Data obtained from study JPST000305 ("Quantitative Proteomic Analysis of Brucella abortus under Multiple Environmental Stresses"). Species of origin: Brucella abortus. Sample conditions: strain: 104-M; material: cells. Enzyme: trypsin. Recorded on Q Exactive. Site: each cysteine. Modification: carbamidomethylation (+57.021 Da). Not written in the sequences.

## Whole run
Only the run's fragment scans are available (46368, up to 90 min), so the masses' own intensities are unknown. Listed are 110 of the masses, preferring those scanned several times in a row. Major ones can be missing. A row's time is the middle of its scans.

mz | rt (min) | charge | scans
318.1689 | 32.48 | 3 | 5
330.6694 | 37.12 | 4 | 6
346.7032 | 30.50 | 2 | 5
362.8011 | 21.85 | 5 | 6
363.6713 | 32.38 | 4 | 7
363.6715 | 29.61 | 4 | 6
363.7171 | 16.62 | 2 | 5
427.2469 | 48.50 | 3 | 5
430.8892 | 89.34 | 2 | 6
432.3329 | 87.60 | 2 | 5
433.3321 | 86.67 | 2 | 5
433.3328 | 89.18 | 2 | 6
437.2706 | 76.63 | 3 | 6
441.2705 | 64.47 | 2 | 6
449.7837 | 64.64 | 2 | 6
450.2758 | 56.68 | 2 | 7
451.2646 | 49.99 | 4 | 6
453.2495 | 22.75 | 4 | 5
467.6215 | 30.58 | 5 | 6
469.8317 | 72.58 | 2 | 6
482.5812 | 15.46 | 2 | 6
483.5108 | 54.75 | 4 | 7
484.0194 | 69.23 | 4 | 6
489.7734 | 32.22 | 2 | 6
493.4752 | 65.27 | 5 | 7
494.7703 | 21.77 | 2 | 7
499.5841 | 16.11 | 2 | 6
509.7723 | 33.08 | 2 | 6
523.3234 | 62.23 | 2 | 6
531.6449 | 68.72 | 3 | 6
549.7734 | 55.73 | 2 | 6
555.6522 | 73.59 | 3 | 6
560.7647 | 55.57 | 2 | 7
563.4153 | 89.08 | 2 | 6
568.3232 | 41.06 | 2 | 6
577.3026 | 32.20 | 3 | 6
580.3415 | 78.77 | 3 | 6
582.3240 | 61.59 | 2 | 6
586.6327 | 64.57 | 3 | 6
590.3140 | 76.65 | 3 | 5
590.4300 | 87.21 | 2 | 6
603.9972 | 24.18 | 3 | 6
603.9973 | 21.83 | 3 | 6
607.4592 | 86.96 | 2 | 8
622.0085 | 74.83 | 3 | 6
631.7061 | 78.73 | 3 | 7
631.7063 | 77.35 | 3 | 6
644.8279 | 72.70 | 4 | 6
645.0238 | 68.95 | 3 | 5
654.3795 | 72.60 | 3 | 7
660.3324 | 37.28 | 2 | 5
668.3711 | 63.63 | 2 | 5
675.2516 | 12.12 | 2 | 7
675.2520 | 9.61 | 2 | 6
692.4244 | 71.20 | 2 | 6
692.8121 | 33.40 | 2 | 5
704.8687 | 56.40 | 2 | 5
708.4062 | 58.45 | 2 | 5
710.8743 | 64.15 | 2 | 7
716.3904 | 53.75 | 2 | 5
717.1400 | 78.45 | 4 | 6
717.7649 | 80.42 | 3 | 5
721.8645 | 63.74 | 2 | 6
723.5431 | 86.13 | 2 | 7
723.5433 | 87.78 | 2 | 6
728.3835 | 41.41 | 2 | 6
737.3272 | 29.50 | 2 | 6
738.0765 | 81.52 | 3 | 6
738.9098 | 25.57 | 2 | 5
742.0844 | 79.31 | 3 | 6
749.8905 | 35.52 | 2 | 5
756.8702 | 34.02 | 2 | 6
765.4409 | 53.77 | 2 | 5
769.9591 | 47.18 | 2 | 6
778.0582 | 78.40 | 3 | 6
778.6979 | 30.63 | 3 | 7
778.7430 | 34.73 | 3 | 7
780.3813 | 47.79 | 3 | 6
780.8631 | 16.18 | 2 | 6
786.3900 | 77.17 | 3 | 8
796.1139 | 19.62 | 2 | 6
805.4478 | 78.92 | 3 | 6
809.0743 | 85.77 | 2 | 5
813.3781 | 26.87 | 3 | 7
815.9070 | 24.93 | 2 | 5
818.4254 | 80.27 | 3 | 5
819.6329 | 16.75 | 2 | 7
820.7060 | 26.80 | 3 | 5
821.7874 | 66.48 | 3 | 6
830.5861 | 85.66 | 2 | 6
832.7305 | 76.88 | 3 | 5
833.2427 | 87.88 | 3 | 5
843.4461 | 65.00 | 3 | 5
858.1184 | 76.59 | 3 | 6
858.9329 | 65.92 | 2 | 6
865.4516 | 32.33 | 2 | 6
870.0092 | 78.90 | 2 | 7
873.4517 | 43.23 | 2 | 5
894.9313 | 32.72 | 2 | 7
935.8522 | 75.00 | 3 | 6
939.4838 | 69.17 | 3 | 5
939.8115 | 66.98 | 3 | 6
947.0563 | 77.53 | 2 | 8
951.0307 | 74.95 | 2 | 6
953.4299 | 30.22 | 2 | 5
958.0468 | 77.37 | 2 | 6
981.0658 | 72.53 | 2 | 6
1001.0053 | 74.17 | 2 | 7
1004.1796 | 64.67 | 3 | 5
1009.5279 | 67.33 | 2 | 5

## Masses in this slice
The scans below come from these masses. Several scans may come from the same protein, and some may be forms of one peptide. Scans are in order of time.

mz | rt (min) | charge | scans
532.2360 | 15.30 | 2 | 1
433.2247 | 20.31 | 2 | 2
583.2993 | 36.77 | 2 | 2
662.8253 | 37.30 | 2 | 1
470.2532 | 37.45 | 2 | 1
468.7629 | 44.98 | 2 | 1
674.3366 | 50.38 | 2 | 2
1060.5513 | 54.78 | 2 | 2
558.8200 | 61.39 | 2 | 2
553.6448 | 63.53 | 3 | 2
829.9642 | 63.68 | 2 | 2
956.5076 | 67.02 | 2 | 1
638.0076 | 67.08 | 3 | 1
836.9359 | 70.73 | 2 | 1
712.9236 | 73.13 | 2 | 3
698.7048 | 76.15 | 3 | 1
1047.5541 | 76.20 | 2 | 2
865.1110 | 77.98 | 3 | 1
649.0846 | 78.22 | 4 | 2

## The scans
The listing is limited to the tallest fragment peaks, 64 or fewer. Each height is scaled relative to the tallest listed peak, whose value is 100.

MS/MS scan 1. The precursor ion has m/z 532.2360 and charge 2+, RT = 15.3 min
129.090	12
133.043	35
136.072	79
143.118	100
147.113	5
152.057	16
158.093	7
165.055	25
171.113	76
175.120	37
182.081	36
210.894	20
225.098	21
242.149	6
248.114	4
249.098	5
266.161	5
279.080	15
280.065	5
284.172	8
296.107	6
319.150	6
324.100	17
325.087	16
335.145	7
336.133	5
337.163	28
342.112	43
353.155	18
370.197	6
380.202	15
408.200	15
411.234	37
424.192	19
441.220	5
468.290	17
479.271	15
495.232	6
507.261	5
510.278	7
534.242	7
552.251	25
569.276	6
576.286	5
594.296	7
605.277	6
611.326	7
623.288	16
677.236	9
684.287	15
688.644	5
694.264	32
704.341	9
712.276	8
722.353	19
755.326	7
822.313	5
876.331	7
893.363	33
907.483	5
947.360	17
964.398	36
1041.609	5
Match: VAAQHSQCY
Match probability: 99%
Not ruled out: none
From: Pyruvate dehydrogenase E1 component subunit beta (pdhB, Q57D11)
Ion assignments:
m/z 133.043: Imm-C(cam)
m/z 143.118: a2
m/z 171.113: b2
m/z 182.081: y1
m/z 225.098: int HS
m/z 242.149: b3
m/z 324.100: y2-H2O
m/z 335.145: int QHS-H2O
m/z 337.163: int AQH
m/z 342.112: y2
m/z 353.155: int QHS
m/z 408.200: int AAQH
m/z 424.192: int AQHS
m/z 479.271: a5
m/z 507.261: b5
m/z 576.286: b6-H2O
m/z 594.296: b6
m/z 677.236: y5-NH3
m/z 694.264: y5
m/z 704.341: b7-H2O
m/z 722.353: b7
m/z 822.313: y6
m/z 876.331: y7-NH3
m/z 893.363: y7
m/z 947.360: y8-NH3
m/z 964.398: y8

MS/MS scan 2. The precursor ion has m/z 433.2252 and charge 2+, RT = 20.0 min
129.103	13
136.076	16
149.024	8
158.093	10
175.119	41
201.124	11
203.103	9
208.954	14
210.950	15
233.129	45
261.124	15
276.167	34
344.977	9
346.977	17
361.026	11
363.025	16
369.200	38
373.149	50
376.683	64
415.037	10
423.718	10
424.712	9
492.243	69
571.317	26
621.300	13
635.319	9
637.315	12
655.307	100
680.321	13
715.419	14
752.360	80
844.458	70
Match: IPYSETR
Match probability: 99%
Not ruled out: none
From: Transglycosylase SLT domain protein (BruAb1_0661, Q57E98)
Ion assignments:
m/z 136.076: Imm-Y
m/z 158.093: y1-NH3
m/z 175.119: y1
m/z 233.129: int PY-CO
m/z 261.124: int PY
m/z 276.167: y2
m/z 376.683: y6 2+
m/z 424.712: parent-NH3 2+
m/z 492.243: y4
m/z 655.307: y5
m/z 752.360: y6

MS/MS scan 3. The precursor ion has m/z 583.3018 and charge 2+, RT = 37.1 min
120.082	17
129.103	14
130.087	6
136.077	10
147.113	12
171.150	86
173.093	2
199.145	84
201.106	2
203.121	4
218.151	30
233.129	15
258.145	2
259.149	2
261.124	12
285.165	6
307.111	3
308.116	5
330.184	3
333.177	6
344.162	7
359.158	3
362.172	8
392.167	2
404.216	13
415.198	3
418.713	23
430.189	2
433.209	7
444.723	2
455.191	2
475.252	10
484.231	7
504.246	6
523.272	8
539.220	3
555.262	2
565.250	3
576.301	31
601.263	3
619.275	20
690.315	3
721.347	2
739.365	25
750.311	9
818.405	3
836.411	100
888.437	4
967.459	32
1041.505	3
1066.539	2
Match: VVMPYTAADAK
Match probability: 99%
Not ruled out: none
From: Pyruvate dehydrogenase E1 component subunit beta (pdhB, Q57D11)
Ion assignments:
m/z 129.103: y1-H2O
m/z 130.087: y1-NH3
m/z 136.077: Imm-Y
m/z 147.113: y1
m/z 171.150: a2
m/z 173.093: int TA
m/z 199.145: b2
m/z 218.151: y2
m/z 233.129: int PY-CO
m/z 261.124: int PY
m/z 330.184: b3
m/z 333.177: y3
m/z 344.162: int PYT-H2O
m/z 359.158: int TAAD
m/z 362.172: int PYT
m/z 392.167: int MPY
m/z 404.216: y4
m/z 418.713: y8 2+
m/z 433.209: int PYTA
m/z 475.252: y5
m/z 484.231: y9 2+
m/z 504.246: int PYTAA
m/z 576.301: y6
m/z 619.275: int PYTAAD
m/z 721.347: y7-H2O
m/z 739.365: y7
m/z 818.405: y8-H2O
m/z 836.411: y8
m/z 967.459: y9

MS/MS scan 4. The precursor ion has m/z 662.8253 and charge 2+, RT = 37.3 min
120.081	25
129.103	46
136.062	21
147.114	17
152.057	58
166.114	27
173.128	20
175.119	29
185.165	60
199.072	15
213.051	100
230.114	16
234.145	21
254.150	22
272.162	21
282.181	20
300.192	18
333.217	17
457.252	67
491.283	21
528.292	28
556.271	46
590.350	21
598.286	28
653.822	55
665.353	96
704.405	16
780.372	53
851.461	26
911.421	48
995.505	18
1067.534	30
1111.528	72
Match: QESEFNVSAVSK
Match probability: 99%
Not ruled out: none
From: Transglycosylase SLT domain protein (BruAb1_0661, Q57E98)
Ion assignments:
m/z 120.081: Imm-F
m/z 129.103: y1-H2O
m/z 147.114: y1
m/z 230.114: a2
m/z 234.145: y2
m/z 333.217: y3
m/z 491.283: y5
m/z 590.350: y6
m/z 653.822: parent-H2O 2+
m/z 704.405: y7
m/z 851.461: y8
m/z 1067.534: y10

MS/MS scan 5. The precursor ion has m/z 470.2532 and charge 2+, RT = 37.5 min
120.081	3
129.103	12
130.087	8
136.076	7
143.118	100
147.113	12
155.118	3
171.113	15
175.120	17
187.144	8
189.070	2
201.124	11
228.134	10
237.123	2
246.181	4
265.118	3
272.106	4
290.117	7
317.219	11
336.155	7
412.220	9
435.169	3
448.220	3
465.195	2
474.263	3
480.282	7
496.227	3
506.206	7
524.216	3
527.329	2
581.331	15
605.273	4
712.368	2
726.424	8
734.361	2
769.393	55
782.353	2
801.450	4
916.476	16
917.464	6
Match: GIGMTYAVK
Match probability: 99%
Not ruled out: none
From: Pyruvate dehydrogenase E1 component subunit beta (pdhB, Q57D11)
Ion assignments:
m/z 129.103: y1-H2O
m/z 130.087: y1-NH3
m/z 136.076: Imm-Y
m/z 143.118: a2
m/z 147.113: y1
m/z 171.113: b2
m/z 189.070: int GM
m/z 228.134: b3
m/z 237.123: int TY-CO
m/z 246.181: y2
m/z 265.118: int TY
m/z 272.106: int GMT-H2O
m/z 290.117: int GMT
m/z 317.219: y3
m/z 336.155: int TYA
m/z 480.282: y4
m/z 581.331: y5
m/z 605.273: b6-H2O
m/z 712.368: y6
m/z 769.393: y7

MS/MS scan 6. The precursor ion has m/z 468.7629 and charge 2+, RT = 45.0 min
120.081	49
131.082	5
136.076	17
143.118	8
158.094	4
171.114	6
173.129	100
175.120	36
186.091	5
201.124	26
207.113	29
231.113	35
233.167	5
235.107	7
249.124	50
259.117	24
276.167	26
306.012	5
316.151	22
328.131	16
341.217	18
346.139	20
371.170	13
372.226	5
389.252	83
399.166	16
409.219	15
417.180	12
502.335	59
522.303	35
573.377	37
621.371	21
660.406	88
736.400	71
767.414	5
Match: EFSAILTR
Match probability: 99%
Not ruled out: none
From: Transglycosylase SLT domain protein (BruAb1_0661, Q57E98)
Ion assignments:
m/z 120.081: Imm-F
m/z 158.094: y1-NH3
m/z 175.120: y1
m/z 207.113: int FS-CO
m/z 235.107: int FS
m/z 249.124: a2
m/z 276.167: y2
m/z 346.139: b3-H2O
m/z 372.226: y3-NH3
m/z 389.252: y3
m/z 417.180: b4-H2O
m/z 502.335: y4
m/z 573.377: y5
m/z 660.406: y6

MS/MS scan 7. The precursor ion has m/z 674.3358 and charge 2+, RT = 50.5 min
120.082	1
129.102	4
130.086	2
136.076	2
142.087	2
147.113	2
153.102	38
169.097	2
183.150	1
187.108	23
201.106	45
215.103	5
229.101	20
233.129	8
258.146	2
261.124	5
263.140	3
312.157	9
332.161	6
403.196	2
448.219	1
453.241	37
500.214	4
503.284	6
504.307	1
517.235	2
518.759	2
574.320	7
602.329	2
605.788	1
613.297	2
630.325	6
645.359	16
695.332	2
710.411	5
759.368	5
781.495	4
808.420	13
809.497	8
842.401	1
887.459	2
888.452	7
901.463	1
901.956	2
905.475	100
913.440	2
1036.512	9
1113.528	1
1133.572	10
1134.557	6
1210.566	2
Match: DVPMPYAANLEK
Match probability: 99%
Not ruled out: none
From: Pyruvate dehydrogenase E1 component subunit beta (pdhB, Q57D11)
Ion assignments:
m/z 129.102: y1-H2O
m/z 130.086: y1-NH3
m/z 136.076: Imm-Y
m/z 147.113: y1
m/z 187.108: a2
m/z 201.106: int PM-CO
m/z 215.103: b2
m/z 229.101: int PM
m/z 233.129: int PY-CO
m/z 258.146: y2-H2O
m/z 261.124: int PY
m/z 312.157: b3
m/z 332.161: int PYA
m/z 403.196: int PYAA
m/z 453.241: y8 2+
m/z 503.284: y4
m/z 518.759: y9 2+
m/z 574.320: y5
m/z 630.325: int PYAANL
m/z 645.359: y6
m/z 808.420: y7
m/z 887.459: y8-H2O
m/z 888.452: y8-NH3
m/z 905.475: y8
m/z 1036.512: y9
m/z 1133.572: y10

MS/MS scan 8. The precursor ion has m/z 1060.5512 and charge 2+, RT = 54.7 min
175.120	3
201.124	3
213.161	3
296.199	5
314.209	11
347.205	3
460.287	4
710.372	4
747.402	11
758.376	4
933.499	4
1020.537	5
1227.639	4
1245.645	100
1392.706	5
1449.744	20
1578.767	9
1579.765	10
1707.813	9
Match: LVTVEEGFPQSSVGTEIATR
Match probability: 99%
Not ruled out: none
From: Pyruvate dehydrogenase E1 component subunit beta (pdhB, Q57D11)
Ion assignments:
m/z 175.120: y1
m/z 201.124: int VT
m/z 213.161: b2
m/z 296.199: b3-H2O
m/z 314.209: b3
m/z 347.205: y3
m/z 460.287: y4
m/z 710.372: b7-H2O
m/z 747.402: y7
m/z 933.499: y9
m/z 1020.537: y10
m/z 1227.639: y12-H2O
m/z 1245.645: y12
m/z 1392.706: y13
m/z 1449.744: y14
m/z 1578.767: y15
m/z 1579.765: y15 13C
m/z 1707.813: y16

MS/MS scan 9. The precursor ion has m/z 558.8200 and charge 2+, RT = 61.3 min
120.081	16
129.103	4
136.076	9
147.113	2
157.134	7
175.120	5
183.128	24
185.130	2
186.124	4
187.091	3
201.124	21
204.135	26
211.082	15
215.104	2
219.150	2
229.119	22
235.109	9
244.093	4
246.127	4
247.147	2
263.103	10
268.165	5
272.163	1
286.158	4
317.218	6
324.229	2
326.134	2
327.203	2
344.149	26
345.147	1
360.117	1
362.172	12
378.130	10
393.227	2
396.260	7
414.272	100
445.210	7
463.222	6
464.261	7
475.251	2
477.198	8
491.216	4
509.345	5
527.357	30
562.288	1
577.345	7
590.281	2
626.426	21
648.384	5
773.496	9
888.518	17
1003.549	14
Match: LDDFVLPIGK
Match probability: 99%
Not ruled out: none
From: Pyruvate dehydrogenase E1 component subunit beta (pdhB, Q57D11)
Ion assignments:
m/z 120.081: Imm-F
m/z 129.103: y1-H2O
m/z 147.113: y1
m/z 186.124: y2-H2O
m/z 201.124: a2
m/z 204.135: y2
m/z 219.150: int FV-CO
m/z 229.119: b2
m/z 235.109: int DF-CO
m/z 247.147: int FV
m/z 263.103: int DF
m/z 268.165: int PIG
m/z 317.218: y3
m/z 324.229: int LPI
m/z 326.134: b3-H2O
m/z 344.149: b3
m/z 362.172: int DFV
m/z 378.130: int DDF
m/z 396.260: y4-H2O
m/z 414.272: y4
m/z 463.222: a4
m/z 477.198: int DDFV
m/z 491.216: b4
m/z 527.357: y5
m/z 562.288: a5
m/z 590.281: b5
m/z 626.426: y6
m/z 773.496: y7
m/z 888.518: y8
m/z 1003.549: y9
Looks chimeric with: VDAFGEDQYAIAFAR [z=3] - y1 175.120, b2 215.104, y3 393.227, y4 464.261, y5 577.345, y6 648.384

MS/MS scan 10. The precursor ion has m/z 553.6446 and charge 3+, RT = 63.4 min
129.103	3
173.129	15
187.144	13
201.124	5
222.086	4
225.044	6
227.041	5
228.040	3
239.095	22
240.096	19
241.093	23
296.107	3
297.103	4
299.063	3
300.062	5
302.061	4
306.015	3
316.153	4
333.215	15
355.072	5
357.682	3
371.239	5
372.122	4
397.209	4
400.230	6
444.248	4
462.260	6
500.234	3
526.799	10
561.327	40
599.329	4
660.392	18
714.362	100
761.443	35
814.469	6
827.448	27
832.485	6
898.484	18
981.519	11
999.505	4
Match: TIRPMDIATVVESVK
Match probability: 99%
Not ruled out: none
From: Pyruvate dehydrogenase E1 component subunit beta (pdhB, Q57D11)
Ion assignments:
m/z 129.103: y1-H2O
m/z 173.129: int TV-CO
m/z 187.144: a2
m/z 201.124: int TV
m/z 316.153: int VES
m/z 333.215: y3
m/z 357.682: b6 2+
m/z 371.239: b3
m/z 444.248: y4-H2O
m/z 462.260: y4
m/z 500.234: int RPMD
m/z 561.327: y5
m/z 599.329: b5
m/z 660.392: y6
m/z 714.362: b6
m/z 761.443: y7
m/z 814.469: y8-H2O
m/z 827.448: b7
m/z 832.485: y8
m/z 898.484: b8
m/z 981.519: b9-H2O

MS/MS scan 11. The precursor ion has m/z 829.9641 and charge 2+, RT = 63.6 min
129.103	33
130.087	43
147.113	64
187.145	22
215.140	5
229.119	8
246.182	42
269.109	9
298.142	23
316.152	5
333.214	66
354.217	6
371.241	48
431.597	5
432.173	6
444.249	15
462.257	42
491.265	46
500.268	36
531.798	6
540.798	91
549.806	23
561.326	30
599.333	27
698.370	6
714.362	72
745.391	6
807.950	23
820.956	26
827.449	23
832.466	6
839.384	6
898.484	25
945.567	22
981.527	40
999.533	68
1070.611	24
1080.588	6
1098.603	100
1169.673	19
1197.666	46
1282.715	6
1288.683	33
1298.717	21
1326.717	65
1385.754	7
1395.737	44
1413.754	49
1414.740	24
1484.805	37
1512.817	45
Same neutral mass as scan 10, at another charge and at about the same time. The peaks in common include that scan's b3, b5, b6, b7, b8, y3, y4 and y5.
Match: TIRPMDIATVVESVK
Match probability: 99%
Not ruled out: none
From: Pyruvate dehydrogenase E1 component subunit beta (pdhB, Q57D11)
Ion assignments:
m/z 129.103: y1-H2O
m/z 130.087: y1-NH3
m/z 147.113: y1
m/z 187.145: a2
m/z 215.140: b2
m/z 229.119: int DI
m/z 246.182: y2
m/z 298.142: int VES-H2O
m/z 316.152: int VES
m/z 333.214: y3
m/z 354.217: b3-NH3
m/z 371.241: b3
m/z 444.249: y4-H2O
m/z 462.257: y4
m/z 491.265: b9-H2O 2+
m/z 500.268: b9 2+
m/z 540.798: b10-H2O 2+
m/z 549.806: b10 2+
m/z 561.326: y5
m/z 599.333: b5
m/z 698.370: b13-H2O 2+
m/z 714.362: b6
m/z 820.956: parent-H2O 2+
m/z 827.449: b7
m/z 898.484: b8
m/z 945.567: y9
m/z 981.527: b9-H2O
m/z 999.533: b9
m/z 1070.611: a10
m/z 1080.588: b10-H2O
m/z 1098.603: b10
m/z 1169.673: a11
m/z 1197.666: b11
m/z 1288.683: y12
m/z 1298.717: a12
m/z 1326.717: b12
m/z 1385.754: a13
m/z 1395.737: b13-H2O
m/z 1413.754: b13
m/z 1512.817: b14

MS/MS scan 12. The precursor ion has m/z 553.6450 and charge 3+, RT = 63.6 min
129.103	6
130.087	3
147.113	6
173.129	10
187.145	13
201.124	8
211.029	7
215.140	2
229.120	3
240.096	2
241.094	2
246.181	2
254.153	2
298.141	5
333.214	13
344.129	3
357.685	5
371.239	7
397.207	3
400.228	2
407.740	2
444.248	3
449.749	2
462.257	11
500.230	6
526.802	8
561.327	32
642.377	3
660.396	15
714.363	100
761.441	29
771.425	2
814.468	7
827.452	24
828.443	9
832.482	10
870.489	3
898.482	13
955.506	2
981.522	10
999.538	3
Same neutral mass as scan 11, in a different charge state and at about the same time. Recurring here: that scan's b7, b8, b9, y1, y2, y3, y4 and y5.
Match: TIRPMDIATVVESVK
Match probability: 99%
Not ruled out: none
From: Pyruvate dehydrogenase E1 component subunit beta (pdhB, Q57D11)
Ion assignments:
m/z 129.103: y1-H2O
m/z 130.087: y1-NH3
m/z 147.113: y1
m/z 173.129: int TV-CO
m/z 187.145: a2
m/z 201.124: int TV
m/z 215.140: b2
m/z 229.120: int DI
m/z 246.181: y2
m/z 333.214: y3
m/z 344.129: int PMD
m/z 357.685: b6 2+
m/z 371.239: b3
m/z 407.740: y8-H2O 2+
m/z 444.248: y4-H2O
m/z 449.749: b8 2+
m/z 462.257: y4
m/z 500.230: int RPMD
m/z 561.327: y5
m/z 660.396: y6
m/z 714.363: b6
m/z 761.441: y7
m/z 814.468: y8-H2O
m/z 827.452: b7
m/z 832.482: y8
m/z 870.489: a8
m/z 898.482: b8
m/z 981.522: b9-H2O
m/z 999.538: b9

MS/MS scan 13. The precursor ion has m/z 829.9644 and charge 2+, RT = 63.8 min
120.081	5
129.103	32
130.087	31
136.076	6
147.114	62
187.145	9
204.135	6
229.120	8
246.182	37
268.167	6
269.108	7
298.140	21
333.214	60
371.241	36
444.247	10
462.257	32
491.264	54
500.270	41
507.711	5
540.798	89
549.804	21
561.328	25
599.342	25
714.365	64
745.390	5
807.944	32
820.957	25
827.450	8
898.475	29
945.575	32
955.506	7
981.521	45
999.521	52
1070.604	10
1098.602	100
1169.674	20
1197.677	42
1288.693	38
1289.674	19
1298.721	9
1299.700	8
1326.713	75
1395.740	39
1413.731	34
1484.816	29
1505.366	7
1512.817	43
Same precursor as scan 11 and at about the same time. The peaks in common include that scan's b14, y1, y2, y3, y4, y5, y9 and y12.
Match: TIRPMDIATVVESVK
Match probability: 99%
Not ruled out: none
From: Pyruvate dehydrogenase E1 component subunit beta (pdhB, Q57D11)
Ion assignments:
m/z 129.103: y1-H2O
m/z 130.087: y1-NH3
m/z 147.114: y1
m/z 187.145: a2
m/z 229.120: int DI
m/z 246.182: y2
m/z 333.214: y3
m/z 371.241: b3
m/z 444.247: y4-H2O
m/z 462.257: y4
m/z 491.264: b9-H2O 2+
m/z 500.270: b9 2+
m/z 540.798: b10-H2O 2+
m/z 549.804: b10 2+
m/z 561.328: y5
m/z 599.342: b5
m/z 714.365: b6
m/z 820.957: parent-H2O 2+
m/z 827.450: b7
m/z 898.475: b8
m/z 945.575: y9
m/z 981.521: b9-H2O
m/z 999.521: b9
m/z 1070.604: a10
m/z 1098.602: b10
m/z 1169.674: a11
m/z 1197.677: b11
m/z 1288.693: y12
m/z 1298.721: a12
m/z 1326.713: b12
m/z 1395.740: b13-H2O
m/z 1413.731: b13
m/z 1484.816: a14
m/z 1512.817: b14

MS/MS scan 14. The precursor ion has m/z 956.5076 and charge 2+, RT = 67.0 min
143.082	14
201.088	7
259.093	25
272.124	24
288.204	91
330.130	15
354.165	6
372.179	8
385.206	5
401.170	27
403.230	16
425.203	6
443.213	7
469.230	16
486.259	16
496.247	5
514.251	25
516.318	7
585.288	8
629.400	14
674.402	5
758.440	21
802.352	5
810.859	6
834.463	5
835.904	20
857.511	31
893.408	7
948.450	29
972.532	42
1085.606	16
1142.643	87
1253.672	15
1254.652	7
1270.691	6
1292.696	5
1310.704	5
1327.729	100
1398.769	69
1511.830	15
Match: AAEELAGQGIDVEIIDLR
Match probability: 99%
Not ruled out: none
From: Pyruvate dehydrogenase E1 component subunit beta (pdhB, Q57D11)
Ion assignments:
m/z 143.082: b2
m/z 201.088: int AE
m/z 259.093: int EE
m/z 272.124: b3
m/z 288.204: y2
m/z 330.130: int AEE
m/z 354.165: int EEL-H2O
m/z 372.179: int EEL
m/z 385.206: int GIDV
m/z 401.170: b4
m/z 403.230: y3
m/z 443.213: int AEEL
m/z 486.259: a5
m/z 496.247: b5-H2O
m/z 514.251: b5
m/z 516.318: y4
m/z 585.288: b6
m/z 629.400: y5
m/z 758.440: y6
m/z 857.511: y7
m/z 972.532: y8
m/z 1085.606: y9
m/z 1142.643: y10
m/z 1253.672: y11-NH3
m/z 1270.691: y11
m/z 1310.704: y12-NH3
m/z 1327.729: y12
m/z 1398.769: y13
m/z 1511.830: y14

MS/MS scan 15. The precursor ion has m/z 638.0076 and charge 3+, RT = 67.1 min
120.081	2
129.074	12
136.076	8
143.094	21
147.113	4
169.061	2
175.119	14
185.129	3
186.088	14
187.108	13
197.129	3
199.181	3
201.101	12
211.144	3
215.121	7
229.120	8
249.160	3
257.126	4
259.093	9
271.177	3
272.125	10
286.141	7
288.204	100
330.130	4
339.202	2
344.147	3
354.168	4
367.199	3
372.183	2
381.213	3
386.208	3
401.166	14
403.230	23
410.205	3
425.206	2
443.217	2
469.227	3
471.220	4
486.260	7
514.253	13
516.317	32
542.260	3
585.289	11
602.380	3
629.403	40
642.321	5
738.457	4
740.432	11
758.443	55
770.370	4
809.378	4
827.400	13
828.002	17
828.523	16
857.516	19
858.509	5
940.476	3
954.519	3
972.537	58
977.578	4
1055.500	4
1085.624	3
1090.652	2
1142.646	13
Same neutral mass as scan 14, in a different charge state and at about the same time. The peaks in common include scan 14's y3, y4, y5, y6, y7, y8, y9 and y10.
Match: AAEELAGQGIDVEIIDLR
Match probability: 99%
Not ruled out: none
From: Pyruvate dehydrogenase E1 component subunit beta (pdhB, Q57D11)
Ion assignments:
m/z 175.119: y1
m/z 185.129: int LA
m/z 186.088: int GQ
m/z 229.120: int ID
m/z 257.126: int AGQ
m/z 259.093: int EE
m/z 271.177: y2-NH3
m/z 272.125: b3
m/z 286.141: int GID
m/z 288.204: y2
m/z 330.130: int AEE
m/z 344.147: int DVE
m/z 386.208: y3-NH3
m/z 401.166: b4
m/z 403.230: y3
m/z 443.217: int AEEL
m/z 486.260: a5
m/z 514.253: b5
m/z 516.317: y4
m/z 585.289: b6
m/z 629.403: y5
m/z 740.432: y6-H2O
m/z 758.443: y6
m/z 770.370: b8
m/z 809.378: b9-H2O
m/z 827.400: b9
m/z 857.516: y7
m/z 940.476: b10
m/z 954.519: y8-H2O
m/z 972.537: y8
m/z 1055.500: b11
m/z 1085.624: y9
m/z 1142.646: y10

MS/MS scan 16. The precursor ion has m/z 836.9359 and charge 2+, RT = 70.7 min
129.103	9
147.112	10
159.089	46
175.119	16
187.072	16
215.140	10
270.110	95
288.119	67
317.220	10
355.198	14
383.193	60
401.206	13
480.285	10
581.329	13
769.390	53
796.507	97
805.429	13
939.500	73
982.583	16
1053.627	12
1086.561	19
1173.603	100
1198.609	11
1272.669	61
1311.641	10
Against scan 5, the neutral mass is about 733.37 Da heavier. Recurring here: scan 5's y1, y3, y4, y5 and y7.
Match: DATIVSFGIGMTYAVK
Match probability: 99%
Not ruled out: none
From: Pyruvate dehydrogenase E1 component subunit beta (pdhB, Q57D11)
Ion assignments:
m/z 129.103: y1-H2O
m/z 147.112: y1
m/z 187.072: b2
m/z 215.140: int TI
m/z 270.110: b3-H2O
m/z 288.119: b3
m/z 317.220: y3
m/z 383.193: b4-H2O
m/z 401.206: b4
m/z 480.285: y4
m/z 581.329: y5
m/z 769.390: y7
m/z 939.500: y9
m/z 1086.561: y10
m/z 1173.603: y11
m/z 1272.669: y12

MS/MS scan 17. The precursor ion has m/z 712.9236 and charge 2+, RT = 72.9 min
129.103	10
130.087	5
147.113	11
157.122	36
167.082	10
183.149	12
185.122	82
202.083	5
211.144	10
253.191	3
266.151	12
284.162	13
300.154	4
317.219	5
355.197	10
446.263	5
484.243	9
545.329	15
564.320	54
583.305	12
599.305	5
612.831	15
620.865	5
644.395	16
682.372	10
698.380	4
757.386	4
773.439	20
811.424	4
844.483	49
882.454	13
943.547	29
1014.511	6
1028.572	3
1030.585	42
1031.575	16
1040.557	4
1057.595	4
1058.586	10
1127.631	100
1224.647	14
Match: LALPSVAEVVEAVK
Match probability: 99%
Not ruled out: none
From: Pyruvate dehydrogenase E1 component subunit beta (pdhB, Q57D11)
Ion assignments:
m/z 129.103: y1-H2O
m/z 130.087: y1-NH3
m/z 147.113: y1
m/z 183.149: int LP-CO
m/z 211.144: int LP
m/z 266.151: int PSV-H2O
m/z 284.162: int PSV
m/z 300.154: int VAE
m/z 317.219: y3
m/z 355.197: int PSVA
m/z 446.263: y4
m/z 484.243: int PSVAE
m/z 545.329: y5
m/z 564.320: y11 2+
m/z 620.865: y12 2+
m/z 644.395: y6
m/z 773.439: y7
m/z 844.483: y8
m/z 943.547: y9
m/z 1030.585: y10
m/z 1127.631: y11

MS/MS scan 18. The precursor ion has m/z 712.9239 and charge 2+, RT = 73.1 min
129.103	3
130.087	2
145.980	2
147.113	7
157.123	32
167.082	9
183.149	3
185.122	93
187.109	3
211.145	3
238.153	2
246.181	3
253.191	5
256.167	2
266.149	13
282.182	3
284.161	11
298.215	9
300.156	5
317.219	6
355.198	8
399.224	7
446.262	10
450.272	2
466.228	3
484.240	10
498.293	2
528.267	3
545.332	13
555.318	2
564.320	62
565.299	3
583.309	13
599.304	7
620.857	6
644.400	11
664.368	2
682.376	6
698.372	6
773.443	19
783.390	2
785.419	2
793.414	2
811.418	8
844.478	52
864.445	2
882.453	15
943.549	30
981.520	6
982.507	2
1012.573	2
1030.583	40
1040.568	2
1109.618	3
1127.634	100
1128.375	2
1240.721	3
Same precursor as scan 17 and at about the same time. The peaks in common include scan 17's y6, y7, y8, y9, y10, y11, y11 2+ and y12 2+.
Match: LALPSVAEVVEAVK
Match probability: 99%
Not ruled out: none
From: Pyruvate dehydrogenase E1 component subunit beta (pdhB, Q57D11)
Ion assignments:
m/z 129.103: y1-H2O
m/z 130.087: y1-NH3
m/z 147.113: y1
m/z 183.149: int LP-CO
m/z 187.109: int SV
m/z 211.145: int LP
m/z 246.181: y2
m/z 266.149: int PSV-H2O
m/z 282.182: int ALP
m/z 284.161: int PSV
m/z 298.215: b3
m/z 300.156: int VAE
m/z 317.219: y3
m/z 355.198: int PSVA
m/z 399.224: int VAEV
m/z 446.262: y4
m/z 484.240: int PSVAE
m/z 545.332: y5
m/z 555.318: y11-H2O 2+
m/z 564.320: y11 2+
m/z 583.309: int PSVAEV
m/z 620.857: y12 2+
m/z 644.400: y6
m/z 773.443: y7
m/z 844.478: y8
m/z 943.549: y9
m/z 1012.573: y10-H2O
m/z 1030.583: y10
m/z 1109.618: y11-H2O
m/z 1127.634: y11
m/z 1240.721: y12

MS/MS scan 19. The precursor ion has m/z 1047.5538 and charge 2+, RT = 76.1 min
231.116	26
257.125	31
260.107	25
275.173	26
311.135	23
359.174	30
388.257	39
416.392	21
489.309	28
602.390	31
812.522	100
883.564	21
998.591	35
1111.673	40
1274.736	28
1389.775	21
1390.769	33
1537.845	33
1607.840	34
Match: VMQQAFDYLDAPILTIAGK
Match probability: 99%
Not ruled out: none
From: Pyruvate dehydrogenase E1 component subunit beta (pdhB, Q57D11)
Ion assignments:
m/z 231.116: b2
m/z 257.125: int QQ
m/z 260.107: int MQ
m/z 275.173: y3
m/z 359.174: b3
m/z 388.257: y4
m/z 489.309: y5
m/z 602.390: y6
m/z 812.522: y8
m/z 883.564: y9
m/z 998.591: y10
m/z 1111.673: y11
m/z 1274.736: y12
m/z 1389.775: y13
m/z 1390.769: y13 13C

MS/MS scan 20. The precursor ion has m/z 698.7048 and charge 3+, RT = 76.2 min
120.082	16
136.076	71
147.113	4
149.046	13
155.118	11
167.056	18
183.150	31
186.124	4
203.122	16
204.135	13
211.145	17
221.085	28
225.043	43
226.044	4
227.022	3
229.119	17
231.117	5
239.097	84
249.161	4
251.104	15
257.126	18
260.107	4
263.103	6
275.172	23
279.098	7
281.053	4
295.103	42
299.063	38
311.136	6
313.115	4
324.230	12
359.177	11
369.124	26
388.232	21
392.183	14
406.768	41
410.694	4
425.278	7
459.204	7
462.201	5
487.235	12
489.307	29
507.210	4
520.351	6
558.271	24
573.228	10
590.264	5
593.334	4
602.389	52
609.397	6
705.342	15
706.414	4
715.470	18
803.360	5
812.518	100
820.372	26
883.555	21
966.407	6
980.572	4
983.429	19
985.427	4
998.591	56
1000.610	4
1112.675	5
The same neutral mass as scan 19, at another charge and at about the same time. The peaks in common include scan 19's b2, b3, y3, y5, y6, y8, y9 and y10.
Match: VMQQAFDYLDAPILTIAGK
Match probability: 99%
Not ruled out: none
From: Pyruvate dehydrogenase E1 component subunit beta (pdhB, Q57D11)
Ion assignments:
m/z 120.082: Imm-F
m/z 136.076: Imm-Y
m/z 147.113: y1
m/z 183.150: int PI-CO
m/z 186.124: y2-H2O
m/z 203.122: a2
m/z 204.135: y2
m/z 211.145: int PI
m/z 229.119: int LD
m/z 231.117: b2
m/z 251.104: int DY-CO
m/z 257.126: int QQ
m/z 260.107: int MQ
m/z 263.103: int FD
m/z 275.172: y3
m/z 279.098: int DY
m/z 324.230: int PIL
m/z 359.177: b3
m/z 392.183: int DYL
m/z 406.768: y8 2+
m/z 425.278: int PILT
m/z 459.204: int MQQA
m/z 462.201: int QAFD
m/z 487.235: b4
m/z 489.307: y5
m/z 507.210: int DYLD
m/z 558.271: b5
m/z 602.389: y6
m/z 609.397: int PILTIA
m/z 705.342: b6
m/z 715.470: y7
m/z 812.518: y8
m/z 820.372: b7
m/z 883.555: y9
m/z 966.407: b8-NH3
m/z 980.572: y10-H2O
m/z 983.429: b8
m/z 998.591: y10

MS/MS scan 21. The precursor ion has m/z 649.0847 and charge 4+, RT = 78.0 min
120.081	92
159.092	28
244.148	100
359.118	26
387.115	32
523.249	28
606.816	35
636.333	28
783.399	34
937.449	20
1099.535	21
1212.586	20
Match: DPNPVIFLENEILYGHHFDVPK
Match probability: 60%
Not ruled out: none
From: Pyruvate dehydrogenase E1 component subunit beta (pdhB, Q57D11), if the peptide is right
Ion assignments:
m/z 120.081: Imm-F
m/z 523.249: b5
m/z 606.816: y10 2+
m/z 636.333: b6
m/z 783.399: b7
m/z 1099.535: y9

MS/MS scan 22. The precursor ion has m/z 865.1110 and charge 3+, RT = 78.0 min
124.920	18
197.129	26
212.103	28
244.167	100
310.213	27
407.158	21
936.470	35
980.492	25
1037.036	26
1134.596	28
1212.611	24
Match: DPNPVIFLENEILYGHHFDVPK
Match probability: 60%
Not ruled out: none
From: Pyruvate dehydrogenase E1 component subunit beta (pdhB, Q57D11), if the peptide is right
Ion assignments:
m/z 197.129: int PV
m/z 212.103: int PN
m/z 244.167: y2
m/z 310.213: int PVI
m/z 407.158: b4-NH3
m/z 936.470: y8
m/z 1212.611: y10

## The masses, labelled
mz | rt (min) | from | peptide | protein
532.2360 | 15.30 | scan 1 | VAAQHSQCY | pdhB
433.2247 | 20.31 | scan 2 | IPYSETR | Transglycosylase SLT domain protein (Q57E98)
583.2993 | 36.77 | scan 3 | VVMPYTAADAK | pdhB
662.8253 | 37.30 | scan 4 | QESEFNVSAVSK | Transglycosylase SLT domain protein (Q57E98)
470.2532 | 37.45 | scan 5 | GIGMTYAVK | pdhB
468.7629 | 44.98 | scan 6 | EFSAILTR | Transglycosylase SLT domain protein (Q57E98)
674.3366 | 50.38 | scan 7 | DVPMPYAANLEK | pdhB
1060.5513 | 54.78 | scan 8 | LVTVEEGFPQSSVGTEIATR | pdhB
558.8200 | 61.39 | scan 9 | LDDFVLPIGK | pdhB
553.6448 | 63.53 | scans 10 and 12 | TIRPMDIATVVESVK | pdhB
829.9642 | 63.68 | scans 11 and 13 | TIRPMDIATVVESVK | pdhB
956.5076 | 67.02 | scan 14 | AAEELAGQGIDVEIIDLR | pdhB
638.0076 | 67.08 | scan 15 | AAEELAGQGIDVEIIDLR | pdhB
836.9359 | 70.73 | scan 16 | DATIVSFGIGMTYAVK | pdhB
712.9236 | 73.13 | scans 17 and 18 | LALPSVAEVVEAVK | pdhB
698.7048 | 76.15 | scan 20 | VMQQAFDYLDAPILTIAGK | pdhB
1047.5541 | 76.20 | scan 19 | VMQQAFDYLDAPILTIAGK | pdhB
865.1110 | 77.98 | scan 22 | DPNPVIFLENEILYGHHFDVPK (uncertain) | pdhB, if the peptide is right
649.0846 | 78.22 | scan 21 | DPNPVIFLENEILYGHHFDVPK (uncertain) | pdhB, if the peptide is right

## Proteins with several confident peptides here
- Scans 1, 3, 5, 7, 8, 9, 10, 11, 12, 13, 14, 15, 16, 17, 18, 19 and 20: 11 peptides of Pyruvate dehydrogenase E1 component subunit beta (pdhB, Q57D11). These scans cover residues 259-267, 279-289, 320-329, 338-386 and 391-455 of its 461 residues. Scans 21 and 22 may belong here too.
- Scans 2, 4 and 6: 3 peptides of Transglycosylase SLT domain protein (BruAb1_0661, Q57E98). These scans cover residues 202-209, 541-552 and 647-653 of its 685 residues.